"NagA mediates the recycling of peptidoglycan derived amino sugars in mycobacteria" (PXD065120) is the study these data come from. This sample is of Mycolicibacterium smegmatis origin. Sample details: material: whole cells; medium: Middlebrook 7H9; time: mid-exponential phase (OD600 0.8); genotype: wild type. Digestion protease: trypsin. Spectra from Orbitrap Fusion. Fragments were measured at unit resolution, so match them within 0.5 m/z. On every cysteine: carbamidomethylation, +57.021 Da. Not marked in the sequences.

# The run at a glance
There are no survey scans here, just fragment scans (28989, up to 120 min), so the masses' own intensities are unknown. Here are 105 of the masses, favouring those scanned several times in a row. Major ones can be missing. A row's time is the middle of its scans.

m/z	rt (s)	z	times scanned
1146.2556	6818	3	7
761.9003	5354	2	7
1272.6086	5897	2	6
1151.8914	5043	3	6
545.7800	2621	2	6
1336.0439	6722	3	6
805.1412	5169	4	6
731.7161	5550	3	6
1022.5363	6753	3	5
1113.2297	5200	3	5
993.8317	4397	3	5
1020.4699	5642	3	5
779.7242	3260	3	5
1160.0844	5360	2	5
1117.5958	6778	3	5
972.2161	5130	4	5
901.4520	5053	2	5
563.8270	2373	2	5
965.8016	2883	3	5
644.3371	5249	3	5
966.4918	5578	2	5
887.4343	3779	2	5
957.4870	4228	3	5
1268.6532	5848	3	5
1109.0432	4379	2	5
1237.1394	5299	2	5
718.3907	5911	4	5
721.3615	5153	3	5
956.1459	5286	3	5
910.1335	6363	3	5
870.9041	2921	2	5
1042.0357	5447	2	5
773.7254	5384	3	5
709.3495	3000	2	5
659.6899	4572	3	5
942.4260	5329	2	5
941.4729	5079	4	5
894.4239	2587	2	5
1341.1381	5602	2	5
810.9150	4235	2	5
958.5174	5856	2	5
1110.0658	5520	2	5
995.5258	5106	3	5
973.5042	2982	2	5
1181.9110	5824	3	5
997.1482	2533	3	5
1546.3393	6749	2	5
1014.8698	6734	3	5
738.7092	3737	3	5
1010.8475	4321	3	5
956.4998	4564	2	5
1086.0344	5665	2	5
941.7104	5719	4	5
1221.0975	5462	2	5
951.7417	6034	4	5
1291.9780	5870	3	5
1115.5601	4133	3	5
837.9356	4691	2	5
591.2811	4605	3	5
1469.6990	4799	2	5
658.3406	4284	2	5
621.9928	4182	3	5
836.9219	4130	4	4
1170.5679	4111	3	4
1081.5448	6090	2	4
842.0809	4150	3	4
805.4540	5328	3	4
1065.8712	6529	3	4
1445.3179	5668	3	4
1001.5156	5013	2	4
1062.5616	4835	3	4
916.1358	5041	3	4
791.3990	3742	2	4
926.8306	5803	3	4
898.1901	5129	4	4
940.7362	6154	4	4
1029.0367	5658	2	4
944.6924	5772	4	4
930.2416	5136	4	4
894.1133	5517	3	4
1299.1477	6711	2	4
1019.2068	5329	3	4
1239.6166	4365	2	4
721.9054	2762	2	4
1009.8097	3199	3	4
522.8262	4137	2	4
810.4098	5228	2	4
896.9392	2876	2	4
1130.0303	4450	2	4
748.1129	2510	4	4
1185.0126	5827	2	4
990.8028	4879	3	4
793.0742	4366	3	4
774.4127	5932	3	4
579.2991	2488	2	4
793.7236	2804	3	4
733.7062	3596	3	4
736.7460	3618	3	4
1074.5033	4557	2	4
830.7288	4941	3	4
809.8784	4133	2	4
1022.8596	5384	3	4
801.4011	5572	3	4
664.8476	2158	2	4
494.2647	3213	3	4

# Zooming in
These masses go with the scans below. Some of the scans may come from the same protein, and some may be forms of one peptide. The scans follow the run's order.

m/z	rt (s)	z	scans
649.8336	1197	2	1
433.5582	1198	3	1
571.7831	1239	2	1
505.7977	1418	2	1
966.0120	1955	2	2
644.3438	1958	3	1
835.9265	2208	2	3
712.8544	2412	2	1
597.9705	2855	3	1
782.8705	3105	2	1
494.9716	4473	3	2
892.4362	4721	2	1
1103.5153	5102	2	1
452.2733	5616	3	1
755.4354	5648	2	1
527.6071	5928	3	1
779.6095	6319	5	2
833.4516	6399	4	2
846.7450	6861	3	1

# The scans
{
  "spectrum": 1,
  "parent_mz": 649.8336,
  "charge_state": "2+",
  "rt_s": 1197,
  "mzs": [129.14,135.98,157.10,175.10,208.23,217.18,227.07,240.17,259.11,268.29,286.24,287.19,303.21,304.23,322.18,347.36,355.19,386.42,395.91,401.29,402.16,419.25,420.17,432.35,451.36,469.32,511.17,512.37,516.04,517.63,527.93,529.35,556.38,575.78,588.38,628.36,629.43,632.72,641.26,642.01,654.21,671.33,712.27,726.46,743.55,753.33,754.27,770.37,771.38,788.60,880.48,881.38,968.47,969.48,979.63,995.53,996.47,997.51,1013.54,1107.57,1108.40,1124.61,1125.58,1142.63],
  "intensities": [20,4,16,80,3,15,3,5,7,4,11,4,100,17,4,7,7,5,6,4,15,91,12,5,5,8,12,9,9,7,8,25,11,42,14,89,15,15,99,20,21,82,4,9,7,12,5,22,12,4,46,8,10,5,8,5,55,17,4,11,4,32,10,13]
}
Candidate sequences:
1. RFDHDVPEKR (confidence 99%)
From: Fatty acid synthase (MSMEI_4637, I7GCU8)
Peak annotations: {"129.14": "a_1", "157.10": "y_1-H2O", "175.10": "y_1", "286.24": "b_2-H2O or y_2-NH3", "303.21": "y_2", "304.23": "b_2", "401.29": "b_3-H2O", "402.16": "b_3-NH3", "419.25": "b_3", "420.17": "b_3 13C", "432.35": "y_3", "529.35": "y_4", "556.38": "b_4", "628.36": "y_5", "629.43": "y_5 13C", "641.26": "parent-H2O++", "654.21": "b_5-NH3", "671.33": "b_5", "726.46": "y_6-NH3", "743.55": "y_6", "753.33": "b_6-NH3", "754.27": "b_6-NH3 13C", "770.37": "b_6", "771.38": "b_6 13C", "880.48": "y_7", "881.38": "y_7 13C", "968.47": "a_8", "995.53": "y_8", "996.47": "b_8", "997.51": "b_8 13C", "1107.57": "b_9-NH3", "1108.40": "b_9-NH3 13C", "1124.61": "b_9", "1142.63": "y_9"}

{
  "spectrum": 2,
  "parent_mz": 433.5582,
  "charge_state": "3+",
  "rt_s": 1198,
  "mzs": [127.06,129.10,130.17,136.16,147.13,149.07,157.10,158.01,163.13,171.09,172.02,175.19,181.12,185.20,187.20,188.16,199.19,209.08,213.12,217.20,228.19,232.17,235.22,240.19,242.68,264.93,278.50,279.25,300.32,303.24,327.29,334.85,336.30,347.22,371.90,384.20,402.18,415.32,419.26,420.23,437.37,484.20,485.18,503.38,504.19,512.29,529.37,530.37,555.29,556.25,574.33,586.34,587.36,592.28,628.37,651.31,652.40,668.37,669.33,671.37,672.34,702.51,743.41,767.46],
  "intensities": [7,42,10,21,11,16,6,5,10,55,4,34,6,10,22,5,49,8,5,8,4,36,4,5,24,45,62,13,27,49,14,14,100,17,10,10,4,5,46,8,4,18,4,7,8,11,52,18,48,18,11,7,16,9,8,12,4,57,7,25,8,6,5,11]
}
Same neutral mass as scan 1, at another charge and at about the same time. Recurring here: that scan's b_3, b_5, y_1, y_2, y_4, y_5 and y_6.
Candidate sequences:
1. RFDHDVPEKR (confidence 99%)
From: Fatty acid synthase (MSMEI_4637, I7GCU8)
Peak annotations: {"129.10": "a_1", "175.19": "y_1", "303.24": "y_2", "336.30": "b_5++", "402.18": "b_3-NH3", "415.32": "y_3-NH3", "419.26": "b_3", "420.23": "b_3 13C", "512.29": "y_4-NH3", "529.37": "y_4", "530.37": "y_4 13C", "628.37": "y_5", "671.37": "b_5", "672.34": "b_5 13C", "743.41": "y_6"}

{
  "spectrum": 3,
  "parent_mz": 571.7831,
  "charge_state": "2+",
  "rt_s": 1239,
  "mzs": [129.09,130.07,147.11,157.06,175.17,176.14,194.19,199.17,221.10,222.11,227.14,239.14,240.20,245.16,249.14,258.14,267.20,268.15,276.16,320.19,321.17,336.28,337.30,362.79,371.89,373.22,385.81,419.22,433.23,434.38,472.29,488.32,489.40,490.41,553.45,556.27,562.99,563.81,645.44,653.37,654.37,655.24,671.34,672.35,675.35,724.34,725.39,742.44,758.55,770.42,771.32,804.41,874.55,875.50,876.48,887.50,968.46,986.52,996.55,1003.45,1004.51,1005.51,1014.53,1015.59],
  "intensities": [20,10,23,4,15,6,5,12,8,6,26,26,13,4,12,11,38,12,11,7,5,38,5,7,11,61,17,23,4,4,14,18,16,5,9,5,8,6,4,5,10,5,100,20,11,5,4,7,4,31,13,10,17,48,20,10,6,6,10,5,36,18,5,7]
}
Relative to scan 1, this peptide measures about 156.10 Da lighter. Recurring here: that scan's b_3, b_4, b_5, b_6 and b_8. Moved by the same mass: scan 1's y_2 to 147.11 (y_1 here), y_4 to 373.22 (y_3 here), y_5 to 472.29 (y_4 here), y_7 to 724.34 (y_6 here), y_9 to 986.52 (y_8 here).
Candidate sequences:
1. RFDHDVPEK (confidence 99%)
From: Fatty acid synthase (MSMEI_4637, I7GCU8)
Peak annotations: {"129.09": "a_1 or y_1-H2O", "147.11": "y_1", "258.14": "y_2-H2O", "276.16": "y_2 or a_2", "336.28": "b_5++", "362.79": "y_6++", "373.22": "y_3", "385.81": "b_6++", "419.22": "b_3", "472.29": "y_4", "556.27": "b_4", "562.99": "parent-H2O++", "653.37": "b_5-H2O", "654.37": "b_5-NH3", "655.24": "b_5-NH3 13C", "671.34": "b_5", "672.35": "b_5 13C", "724.34": "y_6", "742.44": "a_6", "770.42": "b_6", "771.32": "b_6 13C", "986.52": "y_8", "996.55": "b_8"}

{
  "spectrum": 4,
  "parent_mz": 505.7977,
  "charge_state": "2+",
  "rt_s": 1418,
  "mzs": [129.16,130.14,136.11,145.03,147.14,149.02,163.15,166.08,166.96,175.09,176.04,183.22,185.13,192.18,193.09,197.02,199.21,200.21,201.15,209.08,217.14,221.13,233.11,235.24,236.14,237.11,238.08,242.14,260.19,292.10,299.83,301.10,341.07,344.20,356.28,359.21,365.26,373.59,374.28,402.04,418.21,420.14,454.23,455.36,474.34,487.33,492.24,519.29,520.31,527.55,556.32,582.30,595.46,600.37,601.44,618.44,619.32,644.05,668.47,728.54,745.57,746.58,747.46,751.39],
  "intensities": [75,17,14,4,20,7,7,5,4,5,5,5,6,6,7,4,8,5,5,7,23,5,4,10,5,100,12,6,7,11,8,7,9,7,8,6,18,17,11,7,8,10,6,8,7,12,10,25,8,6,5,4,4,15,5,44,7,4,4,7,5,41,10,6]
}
Candidate sequences:
1. TYKVTGTIK (confidence 99%)
From: Nucleotide-binding protein MSMEG_1165 (MSMEG_1165, A0QRM0)
Peak annotations: {"129.16": "y_1-H2O", "136.11": "Y immonium", "147.14": "y_1", "237.11": "a_2", "242.14": "y_2-H2O", "260.19": "y_2", "344.20": "y_3-NH3", "365.26": "a_3", "418.21": "y_4", "455.36": "y_8++", "474.34": "b_4-H2O", "492.24": "b_4", "519.29": "y_5", "520.31": "y_5 13C", "600.37": "y_6-H2O", "618.44": "y_6", "619.32": "y_6 13C", "728.54": "y_7-H2O", "746.58": "y_7", "747.46": "y_7 13C", "751.39": "b_7"}

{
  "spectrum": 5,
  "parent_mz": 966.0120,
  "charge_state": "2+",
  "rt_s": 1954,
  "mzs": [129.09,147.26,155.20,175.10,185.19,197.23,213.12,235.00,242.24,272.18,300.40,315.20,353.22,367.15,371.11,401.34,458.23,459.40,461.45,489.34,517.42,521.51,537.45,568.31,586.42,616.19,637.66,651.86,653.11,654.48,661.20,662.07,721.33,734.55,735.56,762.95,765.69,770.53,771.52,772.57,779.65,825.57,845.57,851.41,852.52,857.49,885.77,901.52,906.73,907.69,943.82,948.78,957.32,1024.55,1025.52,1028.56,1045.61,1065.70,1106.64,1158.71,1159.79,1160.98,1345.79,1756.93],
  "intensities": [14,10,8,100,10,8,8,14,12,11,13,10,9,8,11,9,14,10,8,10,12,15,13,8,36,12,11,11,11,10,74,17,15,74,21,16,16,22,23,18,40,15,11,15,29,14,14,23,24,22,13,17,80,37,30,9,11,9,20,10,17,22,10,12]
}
Candidate sequences:
1. LVSAIAGGRPMYEKPADR (confidence 90%)
From: Fatty acid synthase (MSMEI_4637, I7GCU8)
Peak annotations: {"175.10": "y_1", "185.19": "a_2", "213.12": "b_2", "272.18": "a_3 or y_2-H2O", "300.40": "b_3", "353.22": "b_4-H2O", "371.11": "b_4", "458.23": "y_4", "537.45": "b_6-H2O", "568.31": "y_5-H2O", "586.42": "y_5", "825.57": "b_9", "957.32": "parent-H2O++", "1106.64": "y_9", "1345.79": "b_13", "1756.93": "b_17"}

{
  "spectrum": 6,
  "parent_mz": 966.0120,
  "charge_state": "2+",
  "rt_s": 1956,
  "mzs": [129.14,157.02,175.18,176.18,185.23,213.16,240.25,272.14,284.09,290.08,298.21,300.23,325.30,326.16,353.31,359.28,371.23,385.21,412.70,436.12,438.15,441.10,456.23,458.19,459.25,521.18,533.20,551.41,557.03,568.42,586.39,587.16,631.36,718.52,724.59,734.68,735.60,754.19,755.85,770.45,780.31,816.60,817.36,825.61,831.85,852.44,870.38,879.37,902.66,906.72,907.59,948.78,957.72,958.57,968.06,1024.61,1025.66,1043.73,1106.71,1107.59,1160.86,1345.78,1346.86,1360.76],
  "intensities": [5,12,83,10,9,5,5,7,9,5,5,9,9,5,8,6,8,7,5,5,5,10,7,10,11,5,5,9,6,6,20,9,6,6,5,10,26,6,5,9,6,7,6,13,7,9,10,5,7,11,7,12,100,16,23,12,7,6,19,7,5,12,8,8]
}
Same precursor as scan 5 and at about the same time. Recurring here: that scan's b_3, b_4, b_9, b_13, y_1, y_4, y_5 and y_9.
Candidate sequences:
1. LVSAIAGGRPMYEKPADR (confidence 99%)
From: Fatty acid synthase (MSMEI_4637, I7GCU8)
Peak annotations: {"175.18": "y_1", "185.23": "a_2", "213.16": "b_2", "290.08": "y_2", "300.23": "b_3", "353.31": "b_4-H2O", "371.23": "b_4", "458.19": "y_4", "568.42": "y_5-H2O", "586.39": "y_5", "724.59": "y_13++", "816.60": "y_15++", "825.61": "b_9", "1106.71": "y_9", "1107.59": "y_9 13C", "1345.78": "b_13", "1346.86": "b_13 13C"}

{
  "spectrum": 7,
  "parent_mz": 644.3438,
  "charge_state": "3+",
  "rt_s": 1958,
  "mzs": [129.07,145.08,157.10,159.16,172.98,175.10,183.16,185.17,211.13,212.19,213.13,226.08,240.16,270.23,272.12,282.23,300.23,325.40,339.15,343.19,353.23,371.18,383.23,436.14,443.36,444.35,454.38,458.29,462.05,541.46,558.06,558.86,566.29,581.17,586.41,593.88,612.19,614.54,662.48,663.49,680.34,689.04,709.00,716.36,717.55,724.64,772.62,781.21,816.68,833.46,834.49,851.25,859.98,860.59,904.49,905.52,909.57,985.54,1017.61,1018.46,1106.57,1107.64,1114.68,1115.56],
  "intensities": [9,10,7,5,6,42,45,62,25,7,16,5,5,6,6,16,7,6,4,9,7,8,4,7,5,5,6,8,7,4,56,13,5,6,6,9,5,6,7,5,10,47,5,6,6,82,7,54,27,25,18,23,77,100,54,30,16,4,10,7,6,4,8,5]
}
The same neutral mass as scan 5, at another charge and at about the same time. Shared peaks include that scan's b_2, b_3, b_4, y_1, y_4, y_5 and y_9.
Candidate sequences:
1. LVSAIAGGRPMYEKPADR (confidence 99%)
From: Fatty acid synthase (MSMEI_4637, I7GCU8)
Peak annotations: {"157.10": "y_1-H2O", "175.10": "y_1", "185.17": "a_2", "213.13": "b_2", "282.23": "b_3-H2O", "300.23": "b_3", "343.19": "y_3-H2O or a_4", "353.23": "b_4-H2O", "371.18": "b_4", "458.29": "y_4", "462.05": "b_10++", "586.41": "y_5", "612.19": "b_7", "689.04": "y_12++", "724.64": "y_13++", "781.21": "y_14++", "816.68": "y_15++", "851.25": "y_16-H2O++ or y_16-NH3++", "859.98": "y_16++", "904.49": "b_10-H2O", "905.52": "b_10-H2O 13C", "909.57": "y_17++", "1106.57": "y_9", "1107.64": "y_9 13C"}

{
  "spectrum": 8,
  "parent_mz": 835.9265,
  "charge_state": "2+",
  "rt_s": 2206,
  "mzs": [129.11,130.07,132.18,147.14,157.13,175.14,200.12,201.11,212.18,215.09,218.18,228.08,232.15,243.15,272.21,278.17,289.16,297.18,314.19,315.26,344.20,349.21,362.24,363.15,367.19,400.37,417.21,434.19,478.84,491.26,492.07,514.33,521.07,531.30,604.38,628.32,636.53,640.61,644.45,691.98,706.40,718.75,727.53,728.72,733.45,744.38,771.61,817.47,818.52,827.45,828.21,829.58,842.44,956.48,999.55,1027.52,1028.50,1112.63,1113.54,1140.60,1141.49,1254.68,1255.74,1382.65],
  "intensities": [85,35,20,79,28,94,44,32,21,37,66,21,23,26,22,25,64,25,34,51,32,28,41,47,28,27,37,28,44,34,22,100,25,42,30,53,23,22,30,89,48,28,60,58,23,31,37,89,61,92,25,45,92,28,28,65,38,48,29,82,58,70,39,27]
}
Candidate sequences:
1. VDRQEVDNALNQAAK (confidence 99%)
From: Nucleotide-binding protein MSMEG_1165 (MSMEG_1165, A0QRM0)
Peak annotations: {"129.11": "y_1-H2O", "147.14": "y_1", "215.09": "b_2", "218.18": "y_2", "272.21": "y_3-NH3", "289.16": "y_3", "417.21": "y_4", "478.84": "b_8++", "514.33": "b_9++ or y_5-NH3", "531.30": "y_5", "628.32": "b_5", "644.45": "y_6", "691.98": "b_12++", "727.53": "b_6 or b_13++", "829.58": "y_8", "842.44": "b_7", "956.48": "b_8", "999.55": "a_9", "1027.52": "b_9", "1028.50": "b_9 13C", "1140.60": "b_10", "1141.49": "b_10 13C", "1254.68": "b_11", "1255.74": "b_11 13C", "1382.65": "b_12"}

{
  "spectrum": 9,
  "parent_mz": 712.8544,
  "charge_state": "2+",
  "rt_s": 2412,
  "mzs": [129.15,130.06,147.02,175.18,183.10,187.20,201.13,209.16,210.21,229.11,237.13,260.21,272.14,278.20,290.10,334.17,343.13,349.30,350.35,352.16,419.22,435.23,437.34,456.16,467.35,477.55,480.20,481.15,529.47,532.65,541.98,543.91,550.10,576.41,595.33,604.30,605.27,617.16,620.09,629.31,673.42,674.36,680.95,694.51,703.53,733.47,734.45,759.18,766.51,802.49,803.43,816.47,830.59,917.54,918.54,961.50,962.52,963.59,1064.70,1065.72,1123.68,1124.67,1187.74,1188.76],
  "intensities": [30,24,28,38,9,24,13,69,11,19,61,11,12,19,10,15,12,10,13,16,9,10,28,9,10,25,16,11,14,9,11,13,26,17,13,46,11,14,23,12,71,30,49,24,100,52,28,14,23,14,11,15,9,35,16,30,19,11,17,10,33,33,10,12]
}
Candidate sequences:
1. ADSSFDVVSKVDR (confidence 99%)
From: Nucleotide-binding protein MSMEG_1165 (MSMEG_1165, A0QRM0)
Peak annotations: {"175.18": "y_1", "187.20": "b_2", "272.14": "y_2-H2O", "290.10": "y_2", "343.13": "b_4-H2O", "480.20": "a_5", "576.41": "y_10++", "604.30": "y_5", "620.09": "y_11++", "703.53": "y_6", "802.49": "y_7", "917.54": "y_8", "918.54": "y_8 13C", "1064.70": "y_9", "1065.72": "y_9 13C"}

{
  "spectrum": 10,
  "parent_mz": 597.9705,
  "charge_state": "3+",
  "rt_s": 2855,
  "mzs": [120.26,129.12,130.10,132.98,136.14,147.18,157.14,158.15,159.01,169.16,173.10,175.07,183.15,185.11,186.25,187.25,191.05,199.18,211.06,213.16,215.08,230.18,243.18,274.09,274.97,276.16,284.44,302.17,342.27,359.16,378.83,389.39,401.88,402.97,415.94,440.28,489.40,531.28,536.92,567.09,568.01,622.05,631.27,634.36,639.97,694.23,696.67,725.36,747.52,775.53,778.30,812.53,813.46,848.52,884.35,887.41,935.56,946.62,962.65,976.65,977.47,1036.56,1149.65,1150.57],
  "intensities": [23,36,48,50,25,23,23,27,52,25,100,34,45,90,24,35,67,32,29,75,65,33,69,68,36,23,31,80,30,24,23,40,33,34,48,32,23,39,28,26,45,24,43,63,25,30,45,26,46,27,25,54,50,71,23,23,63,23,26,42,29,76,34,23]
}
Candidate sequences:
1. GDEVIELTSSTEERVK (confidence 99%)
From: Nucleotide-binding protein MSMEG_1165 (MSMEG_1165, A0QRM0)
Peak annotations: {"129.12": "y_1-H2O", "147.18": "y_1", "173.10": "b_2", "274.09": "a_3", "302.17": "b_3", "378.83": "b_7++", "531.28": "y_4", "567.09": "b_11++ or y_10-NH3++", "631.27": "b_12++", "639.97": "y_11++", "696.67": "y_12++", "848.52": "y_7", "935.56": "y_8", "1036.56": "y_9", "1149.65": "y_10", "1150.57": "y_10 13C"}

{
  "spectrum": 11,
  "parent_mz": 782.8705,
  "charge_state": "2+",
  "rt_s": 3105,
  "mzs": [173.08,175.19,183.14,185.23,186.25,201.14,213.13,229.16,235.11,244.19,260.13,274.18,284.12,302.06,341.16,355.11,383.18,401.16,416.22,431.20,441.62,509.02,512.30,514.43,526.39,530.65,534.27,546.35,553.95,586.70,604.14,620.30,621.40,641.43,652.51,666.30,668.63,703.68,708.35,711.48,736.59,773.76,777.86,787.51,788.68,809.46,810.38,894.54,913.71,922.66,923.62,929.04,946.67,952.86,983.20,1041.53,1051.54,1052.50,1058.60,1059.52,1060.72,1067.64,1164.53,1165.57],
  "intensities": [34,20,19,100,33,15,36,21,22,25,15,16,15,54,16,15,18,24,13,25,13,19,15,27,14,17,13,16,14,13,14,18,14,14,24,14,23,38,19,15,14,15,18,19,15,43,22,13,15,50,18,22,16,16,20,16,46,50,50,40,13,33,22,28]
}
Against scan 10, this peptide measures about 227.16 Da lighter. The peaks in common include that scan's b_2 and b_3. Moved by the same mass, divided by the ion's charge: scan 10's y_8 to 708.35 (y_6 here), y_9 to 809.46 (y_7 here), y_10 to 922.66 (y_8 here), y_11++ to 526.39 (y_9++ here).
Candidate sequences:
1. GDEVIELTSSTEER (confidence 99%)
From: Nucleotide-binding protein MSMEG_1165 (MSMEG_1165, A0QRM0)
Peak annotations: {"173.08": "b_2", "175.19": "y_1", "274.18": "a_3", "284.12": "b_3-H2O", "302.06": "b_3", "383.18": "b_4-H2O", "401.16": "b_4", "416.22": "y_3-NH3", "514.43": "b_5", "526.39": "y_9++", "534.27": "y_4", "708.35": "y_6", "773.76": "parent-H2O++", "809.46": "y_7", "810.38": "y_7 13C", "922.66": "y_8", "923.62": "y_8 13C", "1051.54": "y_9", "1164.53": "y_10"}

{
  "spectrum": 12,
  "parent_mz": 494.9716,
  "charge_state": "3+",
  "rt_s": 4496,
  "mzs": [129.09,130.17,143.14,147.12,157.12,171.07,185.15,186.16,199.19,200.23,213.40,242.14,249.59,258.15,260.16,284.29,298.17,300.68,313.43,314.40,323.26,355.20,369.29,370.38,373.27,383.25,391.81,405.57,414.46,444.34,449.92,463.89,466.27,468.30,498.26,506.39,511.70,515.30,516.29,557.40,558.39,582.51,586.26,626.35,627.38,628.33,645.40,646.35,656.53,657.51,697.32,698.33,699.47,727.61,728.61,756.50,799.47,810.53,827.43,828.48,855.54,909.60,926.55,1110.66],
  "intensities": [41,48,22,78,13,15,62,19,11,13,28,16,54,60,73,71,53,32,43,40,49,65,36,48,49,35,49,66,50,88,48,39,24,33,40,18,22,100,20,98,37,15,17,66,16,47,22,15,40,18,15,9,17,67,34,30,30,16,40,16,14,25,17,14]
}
Candidate sequences:
1. KRDDLQAVIALLK (confidence 99%)
From: Nucleotide-binding protein MSMEG_1165 (MSMEG_1165, A0QRM0)
Peak annotations: {"129.09": "y_1-H2O", "143.14": "b_2++", "147.12": "y_1", "242.14": "y_2-H2O", "258.15": "b_4++", "260.16": "y_2", "373.27": "y_3", "383.25": "b_3-NH3", "414.46": "b_7++", "444.34": "y_4", "463.89": "b_8++", "498.26": "b_4-NH3", "515.30": "b_4", "516.29": "b_4 13C", "557.40": "y_5", "558.39": "y_5 13C", "628.33": "b_5", "656.53": "y_6", "657.51": "y_6 13C", "727.61": "y_7", "728.61": "y_7 13C", "756.50": "b_6", "827.43": "b_7", "828.48": "b_7 13C", "855.54": "y_8", "926.55": "b_8", "1110.66": "b_10"}

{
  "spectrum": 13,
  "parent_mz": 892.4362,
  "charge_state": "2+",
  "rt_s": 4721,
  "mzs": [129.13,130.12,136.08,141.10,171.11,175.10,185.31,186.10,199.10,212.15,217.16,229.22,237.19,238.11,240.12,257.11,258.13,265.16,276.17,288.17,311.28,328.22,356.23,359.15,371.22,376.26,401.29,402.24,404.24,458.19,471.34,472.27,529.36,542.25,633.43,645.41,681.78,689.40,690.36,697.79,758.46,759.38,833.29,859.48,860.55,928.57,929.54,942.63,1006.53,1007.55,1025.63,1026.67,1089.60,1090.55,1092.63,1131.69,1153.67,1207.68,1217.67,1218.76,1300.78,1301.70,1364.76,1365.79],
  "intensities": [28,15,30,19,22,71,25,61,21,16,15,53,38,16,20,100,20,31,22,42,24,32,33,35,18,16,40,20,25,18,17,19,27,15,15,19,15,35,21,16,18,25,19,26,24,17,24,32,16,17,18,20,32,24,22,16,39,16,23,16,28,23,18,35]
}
Candidate sequences:
1. GGAAVFQM(+15.99)M(+15.99)GLCQILR (confidence 99%)
From: Fatty acid synthase (MSMEI_4637, I7GCU8)
Peak annotations: {"175.10": "y_1", "186.10": "b_3", "240.12": "b_4-NH3", "257.11": "b_4", "288.17": "y_2", "328.22": "a_5", "356.23": "b_5", "401.29": "y_3", "529.36": "y_4", "689.40": "y_5", "690.36": "y_5 13C", "859.48": "y_7", "1006.53": "y_8", "1153.67": "y_9"}

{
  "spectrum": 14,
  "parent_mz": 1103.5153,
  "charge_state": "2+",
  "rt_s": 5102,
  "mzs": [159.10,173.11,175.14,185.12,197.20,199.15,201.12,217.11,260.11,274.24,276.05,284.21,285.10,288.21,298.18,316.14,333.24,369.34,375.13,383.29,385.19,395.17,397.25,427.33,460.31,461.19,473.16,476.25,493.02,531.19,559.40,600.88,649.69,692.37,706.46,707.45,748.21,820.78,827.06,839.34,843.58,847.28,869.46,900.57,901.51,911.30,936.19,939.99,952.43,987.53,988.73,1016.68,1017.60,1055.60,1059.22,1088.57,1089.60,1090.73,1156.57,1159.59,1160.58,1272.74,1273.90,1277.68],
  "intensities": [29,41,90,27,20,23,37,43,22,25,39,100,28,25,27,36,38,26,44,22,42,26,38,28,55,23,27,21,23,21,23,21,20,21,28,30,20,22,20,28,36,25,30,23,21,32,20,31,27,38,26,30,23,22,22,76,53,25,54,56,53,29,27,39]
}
Candidate sequences:
1. SLDCVDDELATSGHFVWVR (confidence 99%)
From: Fatty acid synthase (MSMEI_4637, I7GCU8)
Peak annotations: {"159.10": "W immonium", "173.11": "a_2", "175.14": "y_1", "201.12": "b_2", "274.24": "y_2", "288.21": "a_3", "298.18": "b_3-H2O", "316.14": "b_3", "460.31": "y_3", "461.19": "y_3 13C", "476.25": "b_4", "559.40": "y_4", "706.46": "y_5", "843.58": "y_6", "900.57": "y_7", "987.53": "y_8", "1016.68": "b_18++", "1088.57": "y_9", "1089.60": "y_9 13C", "1159.59": "y_10", "1272.74": "y_11", "1273.90": "y_11 13C"}

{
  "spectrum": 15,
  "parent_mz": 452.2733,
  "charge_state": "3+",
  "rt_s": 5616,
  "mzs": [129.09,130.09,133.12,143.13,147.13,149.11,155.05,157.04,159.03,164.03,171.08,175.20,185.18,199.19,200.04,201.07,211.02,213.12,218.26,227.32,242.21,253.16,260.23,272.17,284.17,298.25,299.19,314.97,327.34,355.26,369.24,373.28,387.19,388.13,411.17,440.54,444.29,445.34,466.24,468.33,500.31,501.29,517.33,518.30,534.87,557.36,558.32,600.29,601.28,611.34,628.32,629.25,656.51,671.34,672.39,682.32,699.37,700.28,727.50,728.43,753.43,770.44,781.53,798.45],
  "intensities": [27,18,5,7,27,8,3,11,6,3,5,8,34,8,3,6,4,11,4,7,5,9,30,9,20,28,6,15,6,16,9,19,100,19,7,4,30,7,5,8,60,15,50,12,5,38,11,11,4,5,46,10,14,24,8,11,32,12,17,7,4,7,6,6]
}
Compared with scan 12, this peptide measures about 128.09 Da lighter. Recurring here: that scan's y_1, y_2, y_3, y_4, y_5, y_6 and y_7. Shifted by that mass: that scan's b_4 to 387.19 (b_3 here), b_5 to 500.31 (b_4 here), b_6 to 628.32 (b_5 here), b_7 to 699.37 (b_6 here), b_8 to 798.45 (b_7 here).
Candidate sequences:
1. RDDLQAVIALLK (confidence 99%)
From: Nucleotide-binding protein MSMEG_1165 (MSMEG_1165, A0QRM0)
Peak annotations: {"129.09": "a_1 or y_1-H2O", "147.13": "y_1", "242.21": "y_2-H2O", "260.23": "y_2", "272.17": "b_2", "314.97": "b_5++", "355.26": "y_3-H2O", "369.24": "b_3-H2O", "373.28": "y_3", "387.19": "b_3", "388.13": "b_3 13C", "444.29": "y_4", "445.34": "y_4 13C", "500.31": "b_4", "501.29": "b_4 13C", "557.36": "y_5", "558.32": "y_5 13C", "600.29": "a_5 or y_11++", "611.34": "b_5-NH3", "628.32": "b_5", "629.25": "b_5 13C", "656.51": "y_6", "682.32": "b_6-NH3", "699.37": "b_6", "700.28": "b_6 13C", "727.50": "y_7", "728.43": "y_7 13C", "798.45": "b_7"}

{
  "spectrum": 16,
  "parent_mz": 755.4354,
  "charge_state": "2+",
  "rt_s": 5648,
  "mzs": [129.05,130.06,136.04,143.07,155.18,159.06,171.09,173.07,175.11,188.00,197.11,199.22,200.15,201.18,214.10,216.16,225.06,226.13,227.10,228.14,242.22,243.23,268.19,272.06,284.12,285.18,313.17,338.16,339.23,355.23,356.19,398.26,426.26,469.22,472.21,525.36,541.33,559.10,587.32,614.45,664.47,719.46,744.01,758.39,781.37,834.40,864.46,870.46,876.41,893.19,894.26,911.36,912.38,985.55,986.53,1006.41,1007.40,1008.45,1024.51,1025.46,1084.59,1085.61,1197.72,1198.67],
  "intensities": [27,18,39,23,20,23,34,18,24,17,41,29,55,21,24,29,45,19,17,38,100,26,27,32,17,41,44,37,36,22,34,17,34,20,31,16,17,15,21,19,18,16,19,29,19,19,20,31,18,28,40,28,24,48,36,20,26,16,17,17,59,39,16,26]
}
Candidate sequences:
1. AGALLVDIGIDTVPR (confidence 99%)
From: Methionine synthase, vitamin-B12 independent (MSMEG_2359, A0QUW4)
Peak annotations: {"129.05": "b_2", "175.11": "y_1", "200.15": "b_3", "272.06": "y_2", "285.18": "a_4", "313.17": "b_4", "398.26": "a_5", "426.26": "b_5", "472.21": "y_4", "525.36": "b_6", "587.32": "y_5", "870.46": "y_8", "985.55": "y_9", "986.53": "y_9 13C", "1084.59": "y_10", "1085.61": "y_10 13C", "1197.72": "y_11"}

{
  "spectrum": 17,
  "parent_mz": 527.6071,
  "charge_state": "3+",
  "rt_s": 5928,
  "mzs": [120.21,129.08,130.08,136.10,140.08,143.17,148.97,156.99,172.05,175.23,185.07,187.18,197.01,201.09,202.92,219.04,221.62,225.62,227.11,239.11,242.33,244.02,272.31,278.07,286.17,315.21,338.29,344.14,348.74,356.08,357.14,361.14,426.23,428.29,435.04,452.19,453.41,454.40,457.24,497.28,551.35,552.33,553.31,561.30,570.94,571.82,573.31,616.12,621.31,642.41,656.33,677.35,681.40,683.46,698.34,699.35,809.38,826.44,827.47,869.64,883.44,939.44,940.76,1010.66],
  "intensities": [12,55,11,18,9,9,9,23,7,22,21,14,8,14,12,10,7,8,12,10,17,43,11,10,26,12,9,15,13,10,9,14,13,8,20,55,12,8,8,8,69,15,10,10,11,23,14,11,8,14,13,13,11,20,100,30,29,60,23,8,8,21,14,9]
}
Candidate sequences:
1. GADLDVALQFVNYR (confidence 99%)
From: Nucleotide-binding protein MSMEG_1165 (MSMEG_1165, A0QRM0)
Peak annotations: {"120.21": "F immonium", "129.08": "b_2", "136.10": "Y immonium", "175.23": "y_1", "244.02": "b_3", "338.29": "y_2", "452.19": "y_3", "551.35": "y_4", "552.33": "y_4 13C", "642.41": "b_7", "681.40": "y_5-NH3", "698.34": "y_5", "699.35": "y_5 13C", "809.38": "y_6-NH3", "826.44": "y_6", "827.47": "y_6 13C", "883.44": "b_9", "939.44": "y_7", "1010.66": "y_8"}

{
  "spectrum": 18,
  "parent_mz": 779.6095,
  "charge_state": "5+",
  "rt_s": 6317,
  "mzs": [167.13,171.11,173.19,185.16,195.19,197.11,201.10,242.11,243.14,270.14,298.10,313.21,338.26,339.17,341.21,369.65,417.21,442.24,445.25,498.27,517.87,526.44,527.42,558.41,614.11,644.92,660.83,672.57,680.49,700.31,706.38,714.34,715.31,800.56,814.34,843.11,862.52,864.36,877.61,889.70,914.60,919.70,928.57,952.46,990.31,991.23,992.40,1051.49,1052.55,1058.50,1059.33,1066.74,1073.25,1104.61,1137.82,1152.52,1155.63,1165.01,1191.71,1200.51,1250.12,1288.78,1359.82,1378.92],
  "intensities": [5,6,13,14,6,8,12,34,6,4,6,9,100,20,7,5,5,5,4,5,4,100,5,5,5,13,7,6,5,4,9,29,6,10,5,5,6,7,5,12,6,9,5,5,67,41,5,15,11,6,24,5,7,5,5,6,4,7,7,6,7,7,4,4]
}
Candidate sequences:
1. AGLVTSLGFGHVSGLVALVHPEAFIAALDPSEREDYR (confidence 90%)
From: Fatty acid synthase (MSMEI_4637, I7GCU8)
Peak annotations: {"242.11": "b_3", "313.21": "a_4", "338.26": "y_2", "341.21": "b_4", "369.65": "y_5++", "442.24": "b_5", "526.44": "y_8++", "706.38": "y_18+++", "800.56": "y_21+++", "990.31": "y_17++", "1051.49": "y_8", "1052.55": "y_8 13C", "1058.50": "y_18++"}

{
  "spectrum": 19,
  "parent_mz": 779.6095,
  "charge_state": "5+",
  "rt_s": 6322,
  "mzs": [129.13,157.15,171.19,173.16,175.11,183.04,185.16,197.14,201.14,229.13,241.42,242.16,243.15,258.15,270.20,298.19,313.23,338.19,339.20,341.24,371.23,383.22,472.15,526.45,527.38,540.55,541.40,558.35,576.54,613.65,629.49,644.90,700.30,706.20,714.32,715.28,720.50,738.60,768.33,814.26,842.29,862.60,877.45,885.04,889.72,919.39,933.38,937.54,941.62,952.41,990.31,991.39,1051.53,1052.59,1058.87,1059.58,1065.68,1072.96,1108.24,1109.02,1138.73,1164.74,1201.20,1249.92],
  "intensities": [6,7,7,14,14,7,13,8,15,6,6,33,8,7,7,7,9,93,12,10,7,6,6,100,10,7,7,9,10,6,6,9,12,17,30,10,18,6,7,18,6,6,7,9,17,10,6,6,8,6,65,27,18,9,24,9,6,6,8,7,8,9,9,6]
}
Same precursor as scan 18 and at about the same time. The peaks in common include scan 18's b_3, b_4, y_2, y_8, y_8++, y_17++, y_18++ and y_18+++.
Candidate sequences:
1. AGLVTSLGFGHVSGLVALVHPEAFIAALDPSEREDYR (confidence 99%)
From: Fatty acid synthase (MSMEI_4637, I7GCU8)
Peak annotations: {"129.13": "b_2", "157.15": "y_1-H2O", "175.11": "y_1", "242.16": "b_3", "313.23": "a_4", "338.19": "y_2", "341.24": "b_4", "526.45": "y_8++", "706.20": "y_18+++", "919.39": "y_25+++", "941.62": "y_16++", "990.31": "y_17++", "1051.53": "y_8", "1052.59": "y_8 13C", "1058.87": "y_18++", "1108.24": "y_19++", "1164.74": "y_20++"}

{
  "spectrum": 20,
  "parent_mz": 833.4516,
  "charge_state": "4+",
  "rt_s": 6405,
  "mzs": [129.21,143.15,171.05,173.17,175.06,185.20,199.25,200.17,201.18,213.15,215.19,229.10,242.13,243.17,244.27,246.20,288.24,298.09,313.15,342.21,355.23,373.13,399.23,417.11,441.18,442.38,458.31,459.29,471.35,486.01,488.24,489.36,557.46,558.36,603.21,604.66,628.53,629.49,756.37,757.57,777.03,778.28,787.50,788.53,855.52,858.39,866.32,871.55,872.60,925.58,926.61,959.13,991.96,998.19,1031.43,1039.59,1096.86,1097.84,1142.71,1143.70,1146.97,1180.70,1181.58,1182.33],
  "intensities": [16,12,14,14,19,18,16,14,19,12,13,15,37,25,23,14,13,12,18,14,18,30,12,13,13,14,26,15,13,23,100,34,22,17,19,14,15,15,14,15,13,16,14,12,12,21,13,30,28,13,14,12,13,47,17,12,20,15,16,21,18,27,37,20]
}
Compared with scan 18, the neutral mass is about 563.23 Da lighter. Shared peaks include scan 18's b_3 and b_5. Shifted by that mass, divided by the ion's charge: scan 18's y_8 to 488.24 (y_4 here), y_18++ to 777.03 (y_14++ here).
Candidate sequences:
1. AGLVTSLGFGHVSGLVALVHPEAFIAALDPSER (confidence 90%)
From: Fatty acid synthase (MSMEI_4637, I7GCU8)
Peak annotations: {"175.06": "y_1", "242.13": "b_3", "313.15": "a_4", "373.13": "y_3-H2O", "442.38": "b_5", "488.24": "y_4", "489.36": "y_4 13C", "603.21": "y_5", "777.03": "y_14++", "787.50": "y_7 or b_24+++", "858.39": "y_8", "1096.86": "y_21++", "1180.70": "b_24++"}

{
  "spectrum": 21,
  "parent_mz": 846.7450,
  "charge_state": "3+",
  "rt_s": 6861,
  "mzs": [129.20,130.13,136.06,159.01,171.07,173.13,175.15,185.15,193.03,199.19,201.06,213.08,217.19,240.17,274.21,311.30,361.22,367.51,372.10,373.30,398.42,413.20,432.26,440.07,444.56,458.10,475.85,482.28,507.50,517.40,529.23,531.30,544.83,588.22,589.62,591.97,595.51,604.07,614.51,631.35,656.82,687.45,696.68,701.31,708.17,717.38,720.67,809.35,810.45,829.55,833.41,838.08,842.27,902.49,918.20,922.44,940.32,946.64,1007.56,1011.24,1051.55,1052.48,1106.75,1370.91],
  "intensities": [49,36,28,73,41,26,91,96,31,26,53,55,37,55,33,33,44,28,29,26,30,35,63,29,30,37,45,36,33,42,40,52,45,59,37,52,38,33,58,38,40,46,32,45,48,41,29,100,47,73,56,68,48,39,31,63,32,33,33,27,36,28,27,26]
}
Relative to scan 11, the neutral mass is about 973.49 Da heavier. The peaks in common include that scan's y_1, y_6, y_7, y_8 and y_9.
Candidate sequences:
1. GTDTTIAWKGDEVIELTSSTEER (confidence 99%)
From: Nucleotide-binding protein MSMEG_1165 (MSMEG_1165, A0QRM0)
Peak annotations: {"175.15": "y_1", "274.21": "b_3", "311.30": "y_5++", "696.68": "y_12++", "708.17": "y_6", "809.35": "y_7", "810.45": "y_7 13C", "922.44": "y_8", "940.32": "y_16++", "1051.55": "y_9", "1052.48": "y_9 13C"}

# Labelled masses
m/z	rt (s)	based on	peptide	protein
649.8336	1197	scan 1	RFDHDVPEKR	Fatty acid synthase (I7GCU8)
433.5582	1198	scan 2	RFDHDVPEKR	Fatty acid synthase (I7GCU8)
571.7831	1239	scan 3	RFDHDVPEK	Fatty acid synthase (I7GCU8)
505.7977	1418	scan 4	TYKVTGTIK	MSMEG_1165
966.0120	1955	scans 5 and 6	LVSAIAGGRPMYEKPADR	Fatty acid synthase (I7GCU8)
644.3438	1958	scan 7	LVSAIAGGRPMYEKPADR	Fatty acid synthase (I7GCU8)
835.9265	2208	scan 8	VDRQEVDNALNQAAK	MSMEG_1165
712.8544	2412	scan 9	ADSSFDVVSKVDR	MSMEG_1165
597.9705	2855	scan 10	GDEVIELTSSTEERVK	MSMEG_1165
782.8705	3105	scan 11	GDEVIELTSSTEER	MSMEG_1165
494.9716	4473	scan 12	KRDDLQAVIALLK	MSMEG_1165
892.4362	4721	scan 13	GGAAVFQM(+15.99)M(+15.99)GLCQILR	Fatty acid synthase (I7GCU8)
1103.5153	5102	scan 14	SLDCVDDELATSGHFVWVR	Fatty acid synthase (I7GCU8)
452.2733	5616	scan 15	RDDLQAVIALLK	MSMEG_1165
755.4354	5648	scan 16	AGALLVDIGIDTVPR	Methionine synthase, vitamin-B12 independent (A0QUW4)
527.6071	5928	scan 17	GADLDVALQFVNYR	MSMEG_1165
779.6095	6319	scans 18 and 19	AGLVTSLGFGHVSGLVALVHPEAFIAALDPSEREDYR	Fatty acid synthase (I7GCU8)
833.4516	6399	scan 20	AGLVTSLGFGHVSGLVALVHPEAFIAALDPSER	Fatty acid synthase (I7GCU8)
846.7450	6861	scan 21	GTDTTIAWKGDEVIELTSSTEER	MSMEG_1165

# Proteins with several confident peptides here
- Scans 1, 2, 3, 5, 6, 7, 13, 14, 18, 19 and 20: 7 peptides of Fatty acid synthase (MSMEI_4637, I7GCU8). These scans cover residues 2936-2951, 2960-2978, 2991-3027 and 3041-3068 of its 3089 residues.
- Scans 4, 8, 9, 10, 11, 12, 15, 17 and 21: 9 peptides of Nucleotide-binding protein MSMEG_1165 (MSMEG_1165, A0QRM0). These scans cover residues 2-26, 36-60, 91-99 and 137-163 of its 163 residues.